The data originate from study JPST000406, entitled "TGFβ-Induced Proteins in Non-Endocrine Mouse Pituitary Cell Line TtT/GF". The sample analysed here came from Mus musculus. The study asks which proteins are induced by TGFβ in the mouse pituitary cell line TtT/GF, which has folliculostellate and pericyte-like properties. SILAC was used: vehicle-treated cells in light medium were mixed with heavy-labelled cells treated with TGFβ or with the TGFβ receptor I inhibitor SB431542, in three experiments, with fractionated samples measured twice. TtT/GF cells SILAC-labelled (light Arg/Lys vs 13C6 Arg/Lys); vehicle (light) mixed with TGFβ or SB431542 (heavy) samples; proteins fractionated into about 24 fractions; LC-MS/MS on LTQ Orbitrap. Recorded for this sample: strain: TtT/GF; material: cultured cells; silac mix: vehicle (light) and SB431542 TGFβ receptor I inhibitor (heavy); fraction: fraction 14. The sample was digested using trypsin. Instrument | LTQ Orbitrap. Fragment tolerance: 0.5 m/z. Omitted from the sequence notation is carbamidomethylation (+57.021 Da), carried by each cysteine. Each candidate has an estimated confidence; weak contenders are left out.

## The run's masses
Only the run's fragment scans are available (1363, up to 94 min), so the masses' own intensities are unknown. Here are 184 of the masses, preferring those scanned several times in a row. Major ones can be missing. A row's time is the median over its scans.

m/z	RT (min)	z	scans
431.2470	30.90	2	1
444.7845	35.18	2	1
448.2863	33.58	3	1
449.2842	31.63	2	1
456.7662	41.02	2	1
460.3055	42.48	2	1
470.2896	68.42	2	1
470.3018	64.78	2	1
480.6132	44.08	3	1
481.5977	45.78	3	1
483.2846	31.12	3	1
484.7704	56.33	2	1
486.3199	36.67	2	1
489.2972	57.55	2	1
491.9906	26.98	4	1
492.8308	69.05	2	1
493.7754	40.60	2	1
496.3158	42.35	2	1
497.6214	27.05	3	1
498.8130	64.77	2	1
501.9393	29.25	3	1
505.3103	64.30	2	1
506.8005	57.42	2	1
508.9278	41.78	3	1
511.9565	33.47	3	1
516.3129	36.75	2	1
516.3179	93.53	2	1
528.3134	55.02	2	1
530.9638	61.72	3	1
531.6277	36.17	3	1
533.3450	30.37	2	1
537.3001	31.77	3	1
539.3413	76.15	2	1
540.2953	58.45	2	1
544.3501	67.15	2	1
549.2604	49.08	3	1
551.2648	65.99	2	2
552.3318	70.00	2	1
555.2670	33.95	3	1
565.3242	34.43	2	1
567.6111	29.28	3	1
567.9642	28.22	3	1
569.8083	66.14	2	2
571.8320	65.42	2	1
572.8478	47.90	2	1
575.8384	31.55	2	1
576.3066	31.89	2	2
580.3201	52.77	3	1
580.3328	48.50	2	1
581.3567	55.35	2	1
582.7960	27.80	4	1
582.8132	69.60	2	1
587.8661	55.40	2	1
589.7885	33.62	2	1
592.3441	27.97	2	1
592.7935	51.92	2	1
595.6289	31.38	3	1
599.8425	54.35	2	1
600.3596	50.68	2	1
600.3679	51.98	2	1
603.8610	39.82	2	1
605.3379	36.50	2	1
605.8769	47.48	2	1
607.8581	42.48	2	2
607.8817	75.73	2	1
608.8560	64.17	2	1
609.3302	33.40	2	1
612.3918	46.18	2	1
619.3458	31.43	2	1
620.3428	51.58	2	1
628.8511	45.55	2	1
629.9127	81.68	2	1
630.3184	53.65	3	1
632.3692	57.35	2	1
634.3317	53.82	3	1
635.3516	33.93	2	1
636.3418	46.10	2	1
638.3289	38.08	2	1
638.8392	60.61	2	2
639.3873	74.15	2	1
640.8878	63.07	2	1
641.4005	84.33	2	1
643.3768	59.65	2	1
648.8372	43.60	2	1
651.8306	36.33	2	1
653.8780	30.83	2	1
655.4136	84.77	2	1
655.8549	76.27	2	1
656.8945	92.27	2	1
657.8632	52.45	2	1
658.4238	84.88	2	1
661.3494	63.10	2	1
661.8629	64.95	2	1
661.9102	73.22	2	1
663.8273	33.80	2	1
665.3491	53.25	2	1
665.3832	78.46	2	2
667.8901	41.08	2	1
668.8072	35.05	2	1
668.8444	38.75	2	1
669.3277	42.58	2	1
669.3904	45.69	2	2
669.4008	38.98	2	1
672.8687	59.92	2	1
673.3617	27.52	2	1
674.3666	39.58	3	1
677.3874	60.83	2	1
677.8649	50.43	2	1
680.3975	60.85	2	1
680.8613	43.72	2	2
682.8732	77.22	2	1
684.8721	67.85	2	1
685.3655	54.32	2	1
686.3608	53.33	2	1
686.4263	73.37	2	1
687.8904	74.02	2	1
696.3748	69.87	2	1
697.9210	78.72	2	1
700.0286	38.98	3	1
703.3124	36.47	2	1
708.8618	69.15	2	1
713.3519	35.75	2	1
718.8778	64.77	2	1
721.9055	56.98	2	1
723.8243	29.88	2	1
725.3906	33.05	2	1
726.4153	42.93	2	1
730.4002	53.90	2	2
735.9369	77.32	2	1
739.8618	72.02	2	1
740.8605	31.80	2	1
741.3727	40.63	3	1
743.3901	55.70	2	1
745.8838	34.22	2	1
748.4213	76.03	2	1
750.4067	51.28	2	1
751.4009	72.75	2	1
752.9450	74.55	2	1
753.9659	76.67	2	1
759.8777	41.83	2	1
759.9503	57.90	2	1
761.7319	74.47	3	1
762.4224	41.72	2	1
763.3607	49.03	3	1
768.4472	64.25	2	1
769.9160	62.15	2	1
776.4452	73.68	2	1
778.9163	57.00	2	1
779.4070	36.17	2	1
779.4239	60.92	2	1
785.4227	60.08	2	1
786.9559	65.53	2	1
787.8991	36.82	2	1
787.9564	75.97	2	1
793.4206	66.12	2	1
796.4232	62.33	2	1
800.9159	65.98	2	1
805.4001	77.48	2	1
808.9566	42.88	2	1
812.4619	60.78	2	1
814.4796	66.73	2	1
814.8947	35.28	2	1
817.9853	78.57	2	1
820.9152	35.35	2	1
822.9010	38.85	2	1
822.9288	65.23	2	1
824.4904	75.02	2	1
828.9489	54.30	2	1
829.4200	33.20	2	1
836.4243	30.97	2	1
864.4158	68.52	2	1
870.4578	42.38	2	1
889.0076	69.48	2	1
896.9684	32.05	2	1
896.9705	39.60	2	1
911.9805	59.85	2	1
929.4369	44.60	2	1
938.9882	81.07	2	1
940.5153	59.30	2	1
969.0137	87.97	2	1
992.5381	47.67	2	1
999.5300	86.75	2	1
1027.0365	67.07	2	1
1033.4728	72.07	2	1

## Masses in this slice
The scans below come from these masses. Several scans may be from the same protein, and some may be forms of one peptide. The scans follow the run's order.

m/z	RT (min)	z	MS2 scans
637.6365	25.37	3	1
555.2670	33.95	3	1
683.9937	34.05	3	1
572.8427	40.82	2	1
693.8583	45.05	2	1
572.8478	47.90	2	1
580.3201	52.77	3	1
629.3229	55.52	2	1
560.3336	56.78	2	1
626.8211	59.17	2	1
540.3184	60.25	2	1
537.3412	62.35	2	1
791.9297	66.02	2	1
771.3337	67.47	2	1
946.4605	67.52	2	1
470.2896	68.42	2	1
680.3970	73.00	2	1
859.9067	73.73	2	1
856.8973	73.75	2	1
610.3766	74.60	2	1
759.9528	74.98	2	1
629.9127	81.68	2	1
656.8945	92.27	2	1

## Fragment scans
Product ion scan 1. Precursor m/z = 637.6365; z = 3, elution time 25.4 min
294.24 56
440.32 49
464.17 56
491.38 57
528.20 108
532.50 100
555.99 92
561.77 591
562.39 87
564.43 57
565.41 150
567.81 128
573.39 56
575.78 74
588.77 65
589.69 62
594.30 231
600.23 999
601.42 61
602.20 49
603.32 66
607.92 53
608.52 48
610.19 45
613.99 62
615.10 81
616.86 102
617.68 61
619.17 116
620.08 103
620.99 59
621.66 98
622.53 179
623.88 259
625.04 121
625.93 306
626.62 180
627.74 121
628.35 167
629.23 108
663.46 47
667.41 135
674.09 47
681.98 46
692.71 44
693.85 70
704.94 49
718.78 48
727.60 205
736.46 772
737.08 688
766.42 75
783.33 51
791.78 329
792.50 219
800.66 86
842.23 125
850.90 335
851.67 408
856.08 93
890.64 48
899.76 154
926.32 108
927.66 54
Proposed sequence: LPTQPSHSHCVNNTYR
Confidence: 99%
Lower-ranked matches: nothing close
Protein: Kelch-like protein 22 (Klhl22, Q99JN2)
Matched peaks: 667.41 y5 | 766.42 y6 | 926.32 y7 | 532.50 y8^2+ | 575.78 y9^2+ | 736.46 y12^2+ | 800.66 y13^2+ | 850.90 y14^2+ | 899.76 y15^2+ | 600.23 y15^3+ | 440.32 b4 | 573.39 b10^2+ | 737.08 b13^2+

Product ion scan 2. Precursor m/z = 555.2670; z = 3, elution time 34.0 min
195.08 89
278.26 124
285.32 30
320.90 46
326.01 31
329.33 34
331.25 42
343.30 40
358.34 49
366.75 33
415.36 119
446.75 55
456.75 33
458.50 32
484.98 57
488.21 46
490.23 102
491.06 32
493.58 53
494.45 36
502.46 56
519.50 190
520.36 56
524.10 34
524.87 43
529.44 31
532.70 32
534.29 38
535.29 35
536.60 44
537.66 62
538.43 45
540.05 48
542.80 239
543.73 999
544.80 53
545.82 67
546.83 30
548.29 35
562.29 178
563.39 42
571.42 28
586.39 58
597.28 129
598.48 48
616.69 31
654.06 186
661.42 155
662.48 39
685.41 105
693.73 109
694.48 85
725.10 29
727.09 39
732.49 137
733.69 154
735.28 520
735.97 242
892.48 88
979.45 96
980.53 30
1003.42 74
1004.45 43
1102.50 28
Proposed sequence: GHYNNVSCAVFHPR(+6.02)
Confidence: 99%
Lower-ranked matches: nothing close
Protein: Coatomer subunit alpha (Copa, Q8CIE6)
Matched peaks: 278.26 y2 | 415.36 y3 | 562.29 y4 | 661.42 y5 | 331.25 y5^2+ | 732.49 y6 | 366.75 y6^2+ | 892.48 y7 | 446.75 y7^2+ | 979.45 y8 | 490.23 y8^2+ | 540.05 y9^2+ | 597.28 y10^2+ | 654.06 y11^2+ | 735.28 y12^2+ | 195.08 b2 | 586.39 b5 | 685.41 b6 | 1003.42 b9 | 1102.50 b10 | 693.73 b12^2+ | 542.80 b10-H2O^2+ | 733.69 b13-H2O^2+ or b13-NH3^2+ | 563.39 y4 13C | 662.48 y5 13C | 980.53 y8 13C | 1004.45 b9 13C

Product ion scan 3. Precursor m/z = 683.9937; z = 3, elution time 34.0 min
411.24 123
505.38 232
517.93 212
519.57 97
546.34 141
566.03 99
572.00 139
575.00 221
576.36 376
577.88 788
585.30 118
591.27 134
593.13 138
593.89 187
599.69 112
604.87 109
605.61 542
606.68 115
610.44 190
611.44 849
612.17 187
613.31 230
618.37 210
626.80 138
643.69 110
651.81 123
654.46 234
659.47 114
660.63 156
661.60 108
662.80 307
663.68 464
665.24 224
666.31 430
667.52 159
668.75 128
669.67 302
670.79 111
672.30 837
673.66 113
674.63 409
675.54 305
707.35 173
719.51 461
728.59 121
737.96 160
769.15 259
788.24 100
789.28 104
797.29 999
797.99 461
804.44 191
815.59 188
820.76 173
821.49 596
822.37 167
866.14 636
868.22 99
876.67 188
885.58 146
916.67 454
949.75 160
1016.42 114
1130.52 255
Proposed sequence: AFTHGVAMSGGGGVNMASHQK(+6.02)
Confidence: 99%
Lower-ranked matches: nothing close
Protein: Gamma-adducin (Add3, Q9QYB5)
Matched peaks: 505.38 y4 | 576.36 y5 | 707.35 y6 | 821.49 y7 | 411.24 y7^2+ | 517.93 y10^2+ | 546.34 y11^2+ | 575.00 y12^2+ | 618.37 y13^2+ | 719.51 y15^2+ | 769.15 y16^2+ | 797.29 y17^2+ | 866.14 y18^2+ | 577.88 y18^3+ | 916.67 y19^2+ | 611.44 y19^3+ | 613.31 b6 | 1016.42 b11 | 1130.52 b13 | 672.30 b15^2+ | 737.96 b16^2+ | 885.58 b19^2+ | 949.75 b20^2+ | 804.44 y7-NH3 | 566.03 b13^2+ or y12-H2O^2+ | 822.37 y7 13C

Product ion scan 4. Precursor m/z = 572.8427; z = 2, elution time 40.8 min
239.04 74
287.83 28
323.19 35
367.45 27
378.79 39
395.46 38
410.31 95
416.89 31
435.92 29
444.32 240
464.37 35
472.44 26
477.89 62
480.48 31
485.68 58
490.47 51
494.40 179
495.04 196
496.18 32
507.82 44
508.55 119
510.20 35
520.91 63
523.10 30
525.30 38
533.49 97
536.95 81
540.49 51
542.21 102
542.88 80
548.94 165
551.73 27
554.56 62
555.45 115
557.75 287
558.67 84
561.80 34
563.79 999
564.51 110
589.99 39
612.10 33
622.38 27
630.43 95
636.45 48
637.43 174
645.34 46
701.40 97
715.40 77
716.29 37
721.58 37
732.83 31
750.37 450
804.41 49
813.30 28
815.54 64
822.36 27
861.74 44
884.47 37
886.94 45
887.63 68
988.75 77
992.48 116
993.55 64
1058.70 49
Proposed sequence: GVTHLNISGLK(+6.02)
Confidence: 99%
Lower-ranked matches: nothing close
Protein: Prolow-density lipoprotein receptor-related protein 1 (Lrp1, Q91ZX7)
Matched peaks: 323.19 y3 | 410.31 y4 | 637.43 y6 | 750.37 y7 | 887.63 y8 | 444.32 y8^2+ | 988.75 y9 | 495.04 y9^2+ | 508.55 b5 | 622.38 b6 | 822.36 b8 | 992.48 b10 | 804.41 b8-H2O | 563.79 parent-H2O^2+ | 993.55 b10 13C

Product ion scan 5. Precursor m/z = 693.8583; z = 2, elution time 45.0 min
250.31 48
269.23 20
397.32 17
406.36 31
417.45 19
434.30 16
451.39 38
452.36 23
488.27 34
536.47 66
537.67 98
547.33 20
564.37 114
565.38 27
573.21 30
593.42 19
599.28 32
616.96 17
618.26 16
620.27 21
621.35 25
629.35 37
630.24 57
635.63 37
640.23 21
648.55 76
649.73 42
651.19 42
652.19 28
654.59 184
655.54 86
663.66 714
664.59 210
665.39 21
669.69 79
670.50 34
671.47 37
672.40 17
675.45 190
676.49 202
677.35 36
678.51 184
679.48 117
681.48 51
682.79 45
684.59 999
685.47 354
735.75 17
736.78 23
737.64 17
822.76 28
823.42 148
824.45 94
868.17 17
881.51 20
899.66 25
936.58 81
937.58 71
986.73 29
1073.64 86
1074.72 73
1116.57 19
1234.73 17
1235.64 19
Proposed sequence: GANAHLSTFSFTK(+6.02)
Confidence: 99%
Lower-ranked matches: nothing close
Protein: Extended synaptotagmin-2 (Esyt2, Q3TZZ7)
Matched peaks: 488.27 y4 | 823.42 y7 | 936.58 y8 | 1073.64 y9 | 537.67 y9^2+ | 451.39 b5 | 564.37 b6 | 651.19 b7 | 899.66 b9 | 1234.73 b12 | 547.33 b6-NH3 | 881.51 b9-H2O | 684.59 parent-H2O^2+ | 565.38 b6 13C | 824.45 y7 13C | 1074.72 y9 13C

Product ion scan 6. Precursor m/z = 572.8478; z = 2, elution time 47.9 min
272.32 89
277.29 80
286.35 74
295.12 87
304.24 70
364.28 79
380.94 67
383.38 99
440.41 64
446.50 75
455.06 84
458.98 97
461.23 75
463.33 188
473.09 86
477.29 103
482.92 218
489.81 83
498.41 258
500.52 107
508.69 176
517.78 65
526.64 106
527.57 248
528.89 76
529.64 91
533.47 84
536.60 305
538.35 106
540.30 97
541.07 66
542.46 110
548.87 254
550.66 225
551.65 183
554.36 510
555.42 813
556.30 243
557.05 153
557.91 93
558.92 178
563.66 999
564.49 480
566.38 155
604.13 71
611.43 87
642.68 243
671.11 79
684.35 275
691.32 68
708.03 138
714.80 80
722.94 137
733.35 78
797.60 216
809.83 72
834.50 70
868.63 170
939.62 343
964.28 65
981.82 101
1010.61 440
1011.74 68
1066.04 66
Proposed sequence: K(+6.02)AAALEFLNR(+6.02)
Confidence: 99%
Lower-ranked matches: nothing close
Protein: Stress-induced-phosphoprotein 1 (Stip1, Q60864)
Matched peaks: 295.12 y2 | 555.42 y4 | 684.35 y5 | 797.60 y6 | 868.63 y7 | 939.62 y8 | 1010.61 y9 | 538.35 y4-NH3 | 563.66 parent-H2O^2+ | 556.30 y4 13C | 1011.74 y9 13C

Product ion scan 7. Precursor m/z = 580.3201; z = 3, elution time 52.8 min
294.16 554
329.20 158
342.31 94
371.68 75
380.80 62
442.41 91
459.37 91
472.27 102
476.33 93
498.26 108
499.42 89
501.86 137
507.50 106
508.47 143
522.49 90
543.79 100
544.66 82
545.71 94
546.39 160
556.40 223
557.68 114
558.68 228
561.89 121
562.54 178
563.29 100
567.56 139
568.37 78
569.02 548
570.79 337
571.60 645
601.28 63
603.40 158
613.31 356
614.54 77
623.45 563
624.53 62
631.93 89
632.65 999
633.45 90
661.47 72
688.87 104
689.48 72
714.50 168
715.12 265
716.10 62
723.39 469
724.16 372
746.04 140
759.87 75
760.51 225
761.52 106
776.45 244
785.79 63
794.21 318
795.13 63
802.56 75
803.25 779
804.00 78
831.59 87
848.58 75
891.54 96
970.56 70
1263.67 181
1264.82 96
Proposed sequence: K(+6.02)NNIPFQMHTVELR(+6.02)
Confidence: 99%
Lower-ranked matches: nothing close
Protein: Glutathione S-transferase theta-1 (Gstt1, Q64471)
Matched peaks: 294.16 y2 | 522.49 y4 | 623.45 y5 | 760.51 y6 | 380.80 y6^2+ | 891.54 y7 | 1263.67 y10 | 632.65 y10^2+ | 688.87 y11^2+ | 746.04 y12^2+ | 803.25 y13^2+ | 476.33 b4 | 848.58 b7 | 558.68 b9^2+ | 723.39 b12^2+ | 459.37 b4-NH3 | 556.40 b5-NH3 | 714.50 b12-H2O^2+ | 624.53 y5 13C | 761.52 y6 13C | 1264.82 y10 13C

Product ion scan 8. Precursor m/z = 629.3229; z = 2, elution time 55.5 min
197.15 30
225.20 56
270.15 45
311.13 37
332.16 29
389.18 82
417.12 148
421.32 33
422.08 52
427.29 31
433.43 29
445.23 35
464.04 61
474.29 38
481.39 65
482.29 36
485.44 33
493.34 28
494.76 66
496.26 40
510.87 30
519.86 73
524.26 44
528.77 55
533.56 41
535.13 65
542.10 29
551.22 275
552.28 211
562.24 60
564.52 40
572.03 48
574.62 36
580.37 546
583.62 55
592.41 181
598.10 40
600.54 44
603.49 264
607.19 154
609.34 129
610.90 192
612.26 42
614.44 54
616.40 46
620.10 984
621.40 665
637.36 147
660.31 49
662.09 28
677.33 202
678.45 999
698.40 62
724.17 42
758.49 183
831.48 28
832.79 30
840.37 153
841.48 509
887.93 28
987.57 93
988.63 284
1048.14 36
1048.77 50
Proposed sequence: GVLFYGPPGCGK(+6.02)
Confidence: 99%
Lower-ranked matches: nothing close
Protein: Transitional endoplasmic reticulum ATPase (Vcp, Q01853)
Matched peaks: 427.29 y4 | 524.26 y5 | 621.40 y6 | 678.45 y7 | 841.48 y8 | 421.32 y8^2+ | 988.63 y9 | 494.76 y9^2+ | 551.22 y10^2+ | 270.15 b3 | 580.37 b5 | 637.36 b6 | 831.48 b8 | 389.18 a4 | 620.10 parent-H2O^2+

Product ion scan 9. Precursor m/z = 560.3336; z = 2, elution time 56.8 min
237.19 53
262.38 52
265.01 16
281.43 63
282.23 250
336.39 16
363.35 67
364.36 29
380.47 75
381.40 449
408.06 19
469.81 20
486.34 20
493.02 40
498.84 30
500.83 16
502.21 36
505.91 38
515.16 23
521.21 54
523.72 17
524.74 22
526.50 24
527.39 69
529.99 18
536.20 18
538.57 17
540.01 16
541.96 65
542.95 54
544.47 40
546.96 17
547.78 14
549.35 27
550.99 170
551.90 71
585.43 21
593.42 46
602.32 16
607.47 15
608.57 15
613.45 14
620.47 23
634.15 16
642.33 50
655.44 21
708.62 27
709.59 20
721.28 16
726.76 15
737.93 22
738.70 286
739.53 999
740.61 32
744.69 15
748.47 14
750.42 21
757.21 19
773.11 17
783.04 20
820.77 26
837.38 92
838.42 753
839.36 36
Proposed sequence: FK(+6.02)VPDVQFK(+6.02)
Confidence: 99%
Lower-ranked matches: nothing close
Protein: AHNAK nucleoprotein (Ahnak, E9Q616)
Matched peaks: 527.39 y4 | 642.33 y5 | 739.53 y6 | 838.42 y7 | 282.23 b2 | 381.40 b3 | 593.42 b5 | 363.35 b3-H2O | 550.99 parent-H2O^2+ | 740.61 y6 13C | 839.36 y7 13C

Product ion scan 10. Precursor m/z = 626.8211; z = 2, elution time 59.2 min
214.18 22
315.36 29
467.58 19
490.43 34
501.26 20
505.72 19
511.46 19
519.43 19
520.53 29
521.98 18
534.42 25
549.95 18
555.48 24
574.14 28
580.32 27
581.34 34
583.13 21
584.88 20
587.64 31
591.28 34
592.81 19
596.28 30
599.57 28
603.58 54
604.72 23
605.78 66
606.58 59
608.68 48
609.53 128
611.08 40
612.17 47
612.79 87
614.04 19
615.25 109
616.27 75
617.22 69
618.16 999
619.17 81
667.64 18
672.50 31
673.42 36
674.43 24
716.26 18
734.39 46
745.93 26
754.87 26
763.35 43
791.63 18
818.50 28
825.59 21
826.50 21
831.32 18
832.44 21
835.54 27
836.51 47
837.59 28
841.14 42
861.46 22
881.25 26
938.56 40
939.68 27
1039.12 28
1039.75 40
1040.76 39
Proposed sequence: VNTGFLMSSYK(+6.02)
Confidence: 98%
Lower-ranked matches: nothing close
Protein: Arpin (Arpin, Q9D0A3)
Matched peaks: 490.43 y4 | 734.39 y6 | 938.56 y8 | 214.18 b2 | 315.36 b3 | 763.35 b7 | 501.26 b5-H2O | 615.25 b6-NH3 | 832.44 b8-H2O | 618.16 parent-H2O^2+ | 939.68 y8 13C

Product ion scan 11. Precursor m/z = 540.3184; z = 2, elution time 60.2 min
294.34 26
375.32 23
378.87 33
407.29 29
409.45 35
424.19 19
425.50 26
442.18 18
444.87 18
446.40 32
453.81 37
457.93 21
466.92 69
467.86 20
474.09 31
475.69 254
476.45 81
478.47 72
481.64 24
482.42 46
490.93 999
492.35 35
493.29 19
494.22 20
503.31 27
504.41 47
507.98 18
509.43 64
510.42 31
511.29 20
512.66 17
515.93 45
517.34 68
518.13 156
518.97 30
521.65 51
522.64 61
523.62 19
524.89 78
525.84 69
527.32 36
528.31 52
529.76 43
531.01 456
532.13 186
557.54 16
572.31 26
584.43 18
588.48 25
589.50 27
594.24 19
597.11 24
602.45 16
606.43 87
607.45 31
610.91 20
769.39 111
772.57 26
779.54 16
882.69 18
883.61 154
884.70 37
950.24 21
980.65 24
Proposed sequence: VPNYQALLR(+6.02)
Confidence: 99%
Lower-ranked matches: nothing close
Protein: Collagen alpha-1(VI) chain (Col6a1, Q04857)
Matched peaks: 407.29 y3 | 478.47 y4 | 606.43 y5 | 883.61 y7 | 980.65 y8 | 490.93 y8^2+ | 589.50 y5-NH3 | 769.39 y6 or b7-NH3 | 531.01 parent-H2O^2+ | 607.45 y5 13C | 884.70 y7 13C

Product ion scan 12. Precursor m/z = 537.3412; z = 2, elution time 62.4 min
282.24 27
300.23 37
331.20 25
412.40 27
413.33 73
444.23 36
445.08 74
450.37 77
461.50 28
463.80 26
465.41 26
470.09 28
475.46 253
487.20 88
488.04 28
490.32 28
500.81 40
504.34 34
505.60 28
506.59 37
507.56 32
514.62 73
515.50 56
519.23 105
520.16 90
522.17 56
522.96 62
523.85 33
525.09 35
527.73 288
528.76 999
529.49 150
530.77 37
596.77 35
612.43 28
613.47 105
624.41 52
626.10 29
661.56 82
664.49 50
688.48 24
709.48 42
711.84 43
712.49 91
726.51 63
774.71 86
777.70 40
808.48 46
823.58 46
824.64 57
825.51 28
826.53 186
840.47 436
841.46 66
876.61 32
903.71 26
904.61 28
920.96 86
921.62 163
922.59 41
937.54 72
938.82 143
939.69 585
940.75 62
Proposed sequence: K(+6.02)VNLAELFK(+6.02)
Confidence: 99%
Lower-ranked matches: nothing close
Protein: Peroxiredoxin-5, mitochondrial (Prdx5, P99029)
Matched peaks: 300.23 y2 | 413.33 y3 | 613.47 y5 | 726.51 y6 | 840.47 y7 | 939.69 y8 | 661.56 b6 | 921.62 b8 | 282.24 y2-H2O | 709.48 y6-NH3 | 823.58 y7-NH3 | 903.71 b8-H2O | 904.61 b8-NH3 | 528.76 parent-H2O^2+ | 841.46 y7 13C | 940.75 y8 13C

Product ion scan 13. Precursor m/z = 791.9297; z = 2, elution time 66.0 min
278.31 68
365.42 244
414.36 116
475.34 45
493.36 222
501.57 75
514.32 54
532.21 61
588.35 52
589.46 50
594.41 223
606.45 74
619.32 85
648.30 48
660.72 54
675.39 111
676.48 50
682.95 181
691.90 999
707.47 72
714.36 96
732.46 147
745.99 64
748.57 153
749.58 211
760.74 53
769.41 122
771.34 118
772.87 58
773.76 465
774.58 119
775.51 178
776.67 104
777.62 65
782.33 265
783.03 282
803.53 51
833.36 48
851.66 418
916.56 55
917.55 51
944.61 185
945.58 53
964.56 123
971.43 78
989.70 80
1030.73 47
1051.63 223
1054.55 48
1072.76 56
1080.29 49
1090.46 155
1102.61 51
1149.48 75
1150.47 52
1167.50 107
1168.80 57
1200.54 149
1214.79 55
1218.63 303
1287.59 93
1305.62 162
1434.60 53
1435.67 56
Proposed sequence: LSPAYSLGSLTGASPR(+6.02)
Confidence: 99%
Lower-ranked matches: nothing close
Protein: Pleckstrin homology-like domain family B member 1 (Phldb1, Q6PDH0)
Matched peaks: 278.31 y2 | 365.42 y3 | 493.36 y5 | 594.41 y6 | 707.47 y7 | 851.66 y9 | 964.56 y10 | 1051.63 y11 | 1214.79 y12 | 691.90 y14^2+ | 532.21 b5 | 619.32 b6 | 732.46 b7 | 989.70 b10 | 1090.46 b11 | 1218.63 b13 | 1305.62 b14 | 475.34 y5-H2O | 833.36 y9-H2O | 682.95 y14-H2O^2+ | 514.32 b5-H2O | 714.36 b7-H2O | 771.34 b8-H2O | 971.43 b10-H2O | 1072.76 b11-H2O | 1200.54 b13-H2O | 1287.59 b14-H2O | 783.03 parent-H2O^2+

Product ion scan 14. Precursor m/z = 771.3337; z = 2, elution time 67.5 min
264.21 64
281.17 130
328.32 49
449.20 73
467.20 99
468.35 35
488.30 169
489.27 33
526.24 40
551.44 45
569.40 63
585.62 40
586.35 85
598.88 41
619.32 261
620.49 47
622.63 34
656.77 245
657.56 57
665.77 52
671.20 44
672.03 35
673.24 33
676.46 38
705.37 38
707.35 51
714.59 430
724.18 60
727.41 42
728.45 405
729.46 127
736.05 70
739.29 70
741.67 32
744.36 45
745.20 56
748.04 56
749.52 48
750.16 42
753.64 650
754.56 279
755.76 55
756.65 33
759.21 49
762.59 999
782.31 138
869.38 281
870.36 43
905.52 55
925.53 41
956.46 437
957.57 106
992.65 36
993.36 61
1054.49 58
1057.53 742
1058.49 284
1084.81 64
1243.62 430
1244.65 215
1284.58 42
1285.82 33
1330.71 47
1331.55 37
Proposed sequence: NPSWTSSYMCFR(+6.02)
Confidence: 99%
Lower-ranked matches: nothing close
Protein: Myb-binding protein 1A (Mybbp1a, Q7TPV4)
Matched peaks: 328.32 y2 | 488.30 y3 | 619.32 y4 | 782.31 y5 | 869.38 y6 | 956.46 y7 | 1057.53 y8 | 1243.62 y9 | 1330.71 y10 | 714.59 y11^2+ | 586.35 b5 | 1054.49 b9 | 656.77 y10-H2O^2+ | 281.17 b3-H2O | 467.20 b4-H2O | 569.40 b5-NH3 | 905.52 b8-H2O | 762.59 parent-H2O^2+ | 489.27 y3 13C | 620.49 y4 13C | 870.36 y6 13C | 957.57 y7 13C | 1058.49 y8 13C | 1244.65 y9 13C | 1331.55 y10 13C

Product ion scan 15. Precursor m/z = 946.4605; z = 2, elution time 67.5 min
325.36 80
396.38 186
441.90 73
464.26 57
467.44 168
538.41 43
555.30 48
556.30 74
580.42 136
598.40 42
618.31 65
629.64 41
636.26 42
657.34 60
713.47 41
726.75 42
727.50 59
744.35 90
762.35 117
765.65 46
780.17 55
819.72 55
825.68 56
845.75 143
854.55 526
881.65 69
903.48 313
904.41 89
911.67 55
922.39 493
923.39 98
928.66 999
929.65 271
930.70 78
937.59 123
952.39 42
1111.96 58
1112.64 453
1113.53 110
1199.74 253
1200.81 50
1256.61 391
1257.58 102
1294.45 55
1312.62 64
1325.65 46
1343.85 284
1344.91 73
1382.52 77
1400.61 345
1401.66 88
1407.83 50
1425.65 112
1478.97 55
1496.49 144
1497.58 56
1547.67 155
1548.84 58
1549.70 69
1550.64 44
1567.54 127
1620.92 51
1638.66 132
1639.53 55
Proposed sequence: IACFGSGSCPQFLAAATK(+6.02)
Confidence: 99%
Lower-ranked matches: nothing close
Protein: Dual E2 ubiquitin-conjugating enzyme/E3 ubiquitin-protein ligase BIRC6 (Birc6, O88738)
Matched peaks: 325.36 y3 | 396.38 y4 | 467.44 y5 | 580.42 y6 | 727.50 y7 | 952.39 y9 | 1112.64 y10 | 1199.74 y11 | 1256.61 y12 | 1343.85 y13 | 1400.61 y14 | 1547.67 y15 | 854.55 y16^2+ | 636.26 b6 | 780.17 b8 | 1312.62 b12 | 1425.65 b13 | 1496.49 b14 | 1567.54 b15 | 1638.66 b16 | 1325.65 y13-H2O | 618.31 b6-H2O | 762.35 b8-H2O | 922.39 b9-H2O | 1294.45 b12-H2O | 1407.83 b13-H2O | 1549.70 b15-H2O | 1620.92 b16-H2O | 464.26 a4 | 937.59 parent-H2O^2+ | 923.39 b9-H2O 13C | 1113.53 y10 13C | 1200.81 y11 13C | 1257.58 y12 13C | 1344.91 y13 13C | 1401.66 y14 13C | 1497.58 b14 13C | 1548.84 y15 13C | 1639.53 b16 13C

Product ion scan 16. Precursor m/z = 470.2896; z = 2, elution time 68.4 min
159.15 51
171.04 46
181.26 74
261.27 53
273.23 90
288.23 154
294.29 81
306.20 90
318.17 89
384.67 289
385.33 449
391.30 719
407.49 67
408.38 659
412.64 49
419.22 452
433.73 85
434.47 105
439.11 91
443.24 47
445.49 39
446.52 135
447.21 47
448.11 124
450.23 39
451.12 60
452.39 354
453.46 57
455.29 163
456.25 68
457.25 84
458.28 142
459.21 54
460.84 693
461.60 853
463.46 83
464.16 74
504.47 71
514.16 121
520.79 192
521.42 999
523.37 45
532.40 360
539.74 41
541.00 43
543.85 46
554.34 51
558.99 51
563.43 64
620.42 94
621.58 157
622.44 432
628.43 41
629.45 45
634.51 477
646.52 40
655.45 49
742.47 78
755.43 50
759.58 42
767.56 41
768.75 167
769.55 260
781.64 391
Proposed sequence: ASFLLNLR(+6.02)
Confidence: 99%
Lower-ranked matches: nothing close
Protein: Unconventional myosin-Ic (Myo1c, Q9WTI7)
Matched peaks: 181.26 y1 | 294.29 y2 | 408.38 y3 | 521.42 y4 | 261.27 y4^2+ | 634.51 y5 | 781.64 y6 | 159.15 b2 | 306.20 b3 | 419.22 b4 | 532.40 b5 | 646.52 b6 | 759.58 b7 | 288.23 b3-H2O | 628.43 b6-H2O | 629.45 b6-NH3 | 742.47 b7-NH3 | 391.30 y6^2+ or y3-NH3 | 461.60 parent-H2O^2+

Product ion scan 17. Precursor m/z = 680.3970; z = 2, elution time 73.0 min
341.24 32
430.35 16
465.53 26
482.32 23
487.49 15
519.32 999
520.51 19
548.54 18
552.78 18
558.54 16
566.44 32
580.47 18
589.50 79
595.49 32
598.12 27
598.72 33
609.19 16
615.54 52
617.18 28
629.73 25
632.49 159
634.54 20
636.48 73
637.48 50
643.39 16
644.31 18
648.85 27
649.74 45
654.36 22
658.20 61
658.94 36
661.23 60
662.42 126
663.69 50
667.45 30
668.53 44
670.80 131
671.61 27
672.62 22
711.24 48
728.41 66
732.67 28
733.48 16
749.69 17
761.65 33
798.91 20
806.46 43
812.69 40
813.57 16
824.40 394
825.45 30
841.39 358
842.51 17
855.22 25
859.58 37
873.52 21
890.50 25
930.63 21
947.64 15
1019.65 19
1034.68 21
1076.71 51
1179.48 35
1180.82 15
Proposed sequence: GLLGCNIIPLQR(+6.02)
Confidence: 99%
Lower-ranked matches: nothing close
Protein: 26S proteasome non-ATPase regulatory subunit 9 (Psmd9, Q9CR00)
Matched peaks: 519.32 y4 | 632.49 y5 | 859.58 y7 | 1076.71 y9 | 595.49 y10^2+ | 341.24 b4 | 841.39 b8 | 824.40 b8-NH3 | 1034.68 b10-NH3 | 520.51 y4 13C | 825.45 b8-NH3 13C

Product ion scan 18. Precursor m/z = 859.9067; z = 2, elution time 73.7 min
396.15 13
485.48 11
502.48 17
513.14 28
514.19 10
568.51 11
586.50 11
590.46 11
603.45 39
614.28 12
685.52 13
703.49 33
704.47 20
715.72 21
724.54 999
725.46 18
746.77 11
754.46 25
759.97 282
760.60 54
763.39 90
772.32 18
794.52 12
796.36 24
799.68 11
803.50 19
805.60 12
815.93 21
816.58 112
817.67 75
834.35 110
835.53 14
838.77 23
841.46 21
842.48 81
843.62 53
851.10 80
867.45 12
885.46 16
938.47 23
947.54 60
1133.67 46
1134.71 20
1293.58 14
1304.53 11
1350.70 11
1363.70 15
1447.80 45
Proposed sequence: LSAPGCWLACTSFSR(+6.02)
Confidence: 99%
Lower-ranked matches: nothing close
Protein: Proteolipid protein 2 (Plp2, Q9R1Q7)
Matched peaks: 603.45 y5 | 763.39 y6 | 834.35 y7 | 947.54 y8 | 1133.67 y9 | 1447.80 y12 | 724.54 y12^2+ | 759.97 y13^2+ | 885.46 b8 | 816.58 y7-H2O | 754.46 b7-H2O | 938.47 b9-H2O | 851.10 parent-H2O^2+ | 817.67 y7-H2O 13C | 835.53 y7 13C | 1134.71 y9 13C

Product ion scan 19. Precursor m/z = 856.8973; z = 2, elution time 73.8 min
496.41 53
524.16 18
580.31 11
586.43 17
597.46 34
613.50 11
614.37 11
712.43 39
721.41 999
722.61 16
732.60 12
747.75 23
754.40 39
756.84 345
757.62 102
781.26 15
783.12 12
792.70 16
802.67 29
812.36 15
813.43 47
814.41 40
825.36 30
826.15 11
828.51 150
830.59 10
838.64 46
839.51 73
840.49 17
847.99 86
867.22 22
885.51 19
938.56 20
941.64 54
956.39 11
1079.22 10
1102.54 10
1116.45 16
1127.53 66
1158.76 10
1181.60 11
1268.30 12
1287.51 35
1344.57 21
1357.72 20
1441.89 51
Against scan 18, this peptide measures about 6.02 Da lighter. Moved by the same mass: that scan's y5 to 597.46, y7 to 828.51, y8 to 941.64, y9 to 1127.53, y12 to 1441.89.
Proposed sequence: LSAPGCWLACTSFSR
Confidence: 99%
Lower-ranked matches: nothing close
Protein: Proteolipid protein 2 (Plp2, Q9R1Q7)
Matched peaks: 496.41 y4 | 597.46 y5 | 828.51 y7 | 941.64 y8 | 1127.53 y9 | 1344.57 y11 | 1441.89 y12 | 721.41 y12^2+ | 756.84 y13^2+ | 712.43 y12-H2O^2+ | 754.40 b7-H2O | 847.99 parent-H2O^2+

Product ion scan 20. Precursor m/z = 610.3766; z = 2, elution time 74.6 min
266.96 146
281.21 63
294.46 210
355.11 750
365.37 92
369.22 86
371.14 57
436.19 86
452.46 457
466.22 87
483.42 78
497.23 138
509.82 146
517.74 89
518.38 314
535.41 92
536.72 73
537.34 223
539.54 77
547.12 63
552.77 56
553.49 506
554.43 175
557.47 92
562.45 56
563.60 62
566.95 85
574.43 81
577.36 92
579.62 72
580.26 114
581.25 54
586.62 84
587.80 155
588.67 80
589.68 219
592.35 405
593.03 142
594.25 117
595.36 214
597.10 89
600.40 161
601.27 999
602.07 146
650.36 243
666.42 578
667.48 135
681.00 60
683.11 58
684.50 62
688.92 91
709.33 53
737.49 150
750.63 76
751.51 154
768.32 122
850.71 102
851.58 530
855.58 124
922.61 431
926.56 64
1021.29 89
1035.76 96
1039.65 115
Proposed sequence: ALLANALTSALR(+6.02)
Confidence: 99%
Lower-ranked matches: nothing close
Protein: Transmembrane protein 33 (Tmem33, Q9CR67)
Matched peaks: 365.37 y3 | 452.46 y4 | 553.49 y5 | 666.42 y6 | 737.49 y7 | 851.58 y8 | 922.61 y9 | 1035.76 y10 | 518.38 y10^2+ | 369.22 b4 | 483.42 b5 | 855.58 b9 | 926.56 b10 | 1039.65 b11 | 535.41 y5-H2O | 281.21 b3-NH3 | 537.34 b6-NH3 | 650.36 b7-NH3 | 750.63 b8-H2O | 751.51 b8-NH3 | 601.27 parent-H2O^2+

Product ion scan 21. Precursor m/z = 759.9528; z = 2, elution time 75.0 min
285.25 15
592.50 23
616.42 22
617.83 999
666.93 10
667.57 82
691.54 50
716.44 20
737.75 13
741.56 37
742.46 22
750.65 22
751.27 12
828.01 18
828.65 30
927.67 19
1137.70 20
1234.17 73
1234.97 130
Proposed sequence: GQVPPLVTTNFLVK(+6.02)
Confidence: 90%
Lower-ranked matches: nothing close
Protein: SEC24 homolog C, COPII coat complex component (Sec24c, G3X972)
Matched peaks: 828.65 y7 | 927.67 y8 | 1234.97 y11 | 617.83 y11^2+ | 667.57 y12^2+ | 285.25 b3 | 592.50 b6 | 691.54 b7

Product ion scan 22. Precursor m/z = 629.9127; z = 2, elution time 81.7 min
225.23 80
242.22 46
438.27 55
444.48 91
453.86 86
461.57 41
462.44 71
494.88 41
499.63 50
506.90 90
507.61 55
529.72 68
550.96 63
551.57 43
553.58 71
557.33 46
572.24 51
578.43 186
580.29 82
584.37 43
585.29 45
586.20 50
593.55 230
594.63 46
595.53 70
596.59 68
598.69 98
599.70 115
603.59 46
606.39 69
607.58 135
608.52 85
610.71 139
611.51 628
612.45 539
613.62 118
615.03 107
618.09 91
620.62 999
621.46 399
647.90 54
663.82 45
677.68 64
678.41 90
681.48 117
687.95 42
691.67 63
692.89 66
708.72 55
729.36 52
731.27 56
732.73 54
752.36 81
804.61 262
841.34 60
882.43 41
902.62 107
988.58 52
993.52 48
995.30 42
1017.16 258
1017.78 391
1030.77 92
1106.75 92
Proposed sequence: LQGGVLLAQILK(+6.02)
Confidence: 99%
Lower-ranked matches: nothing close
Protein: Lysosomal acid phosphatase (Acp2, P24638)
Matched peaks: 578.43 y5 | 691.67 y6 | 804.61 y7 | 1017.78 y10 | 242.22 b2 | 681.48 b7 | 752.36 b8 | 993.52 b10 | 1106.75 b11 | 225.23 b2-NH3 | 438.27 b5-NH3 | 620.62 parent-H2O^2+

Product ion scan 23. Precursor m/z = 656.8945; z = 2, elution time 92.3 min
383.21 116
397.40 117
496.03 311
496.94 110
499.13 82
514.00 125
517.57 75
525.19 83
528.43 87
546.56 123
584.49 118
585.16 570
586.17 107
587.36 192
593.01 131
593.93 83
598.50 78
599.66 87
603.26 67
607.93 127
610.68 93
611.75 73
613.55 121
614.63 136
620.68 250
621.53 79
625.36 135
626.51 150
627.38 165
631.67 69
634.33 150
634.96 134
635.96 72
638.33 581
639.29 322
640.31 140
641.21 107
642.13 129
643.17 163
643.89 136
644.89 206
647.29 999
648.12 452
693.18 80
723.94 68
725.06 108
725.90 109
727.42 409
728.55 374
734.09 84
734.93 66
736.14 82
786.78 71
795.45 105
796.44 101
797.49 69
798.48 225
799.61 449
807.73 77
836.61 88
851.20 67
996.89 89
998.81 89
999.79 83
Proposed sequence: unassigned

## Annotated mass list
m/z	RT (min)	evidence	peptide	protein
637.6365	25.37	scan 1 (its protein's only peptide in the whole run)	LPTQPSHSHCVNNTYR	Klhl22 (rests on one peptide)
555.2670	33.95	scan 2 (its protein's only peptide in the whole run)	GHYNNVSCAVFHPR(+6.02)	Copa (rests on one peptide)
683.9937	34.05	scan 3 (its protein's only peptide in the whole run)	AFTHGVAMSGGGGVNMASHQK(+6.02)	Add3 (rests on one peptide)
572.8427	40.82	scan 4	GVTHLNISGLK(+6.02)	Lrp1
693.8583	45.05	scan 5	GANAHLSTFSFTK(+6.02)	Esyt2
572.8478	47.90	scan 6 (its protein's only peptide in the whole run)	K(+6.02)AAALEFLNR(+6.02)	Stip1 (rests on one peptide)
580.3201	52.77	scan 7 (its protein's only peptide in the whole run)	K(+6.02)NNIPFQMHTVELR(+6.02)	Gstt1 (rests on one peptide)
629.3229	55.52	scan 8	GVLFYGPPGCGK(+6.02)	Vcp
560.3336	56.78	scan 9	FK(+6.02)VPDVQFK(+6.02)	Ahnak
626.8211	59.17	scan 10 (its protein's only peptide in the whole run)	VNTGFLMSSYK(+6.02)	Arpin (rests on one peptide)
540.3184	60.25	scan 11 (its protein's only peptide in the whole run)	VPNYQALLR(+6.02)	Col6a1 (rests on one peptide)
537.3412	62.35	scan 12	K(+6.02)VNLAELFK(+6.02)	Prdx5
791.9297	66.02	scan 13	LSPAYSLGSLTGASPR(+6.02)	Phldb1
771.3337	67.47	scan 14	NPSWTSSYMCFR(+6.02)	Mybbp1a
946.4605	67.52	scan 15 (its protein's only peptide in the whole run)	IACFGSGSCPQFLAAATK(+6.02)	Birc6 (rests on one peptide)
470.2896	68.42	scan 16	ASFLLNLR(+6.02)	Myo1c
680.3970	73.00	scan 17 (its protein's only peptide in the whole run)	GLLGCNIIPLQR(+6.02)	Psmd9 (rests on one peptide)
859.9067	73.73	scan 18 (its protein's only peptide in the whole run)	LSAPGCWLACTSFSR(+6.02)	Plp2 (rests on one peptide)
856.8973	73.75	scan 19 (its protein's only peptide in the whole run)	LSAPGCWLACTSFSR	Plp2 (rests on one peptide)
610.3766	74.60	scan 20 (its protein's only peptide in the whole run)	ALLANALTSALR(+6.02)	Tmem33 (rests on one peptide)
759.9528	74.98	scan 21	GQVPPLVTTNFLVK(+6.02)	Sec24c
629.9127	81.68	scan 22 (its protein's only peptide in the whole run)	LQGGVLLAQILK(+6.02)	Acp2 (rests on one peptide)
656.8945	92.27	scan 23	unlabelled	-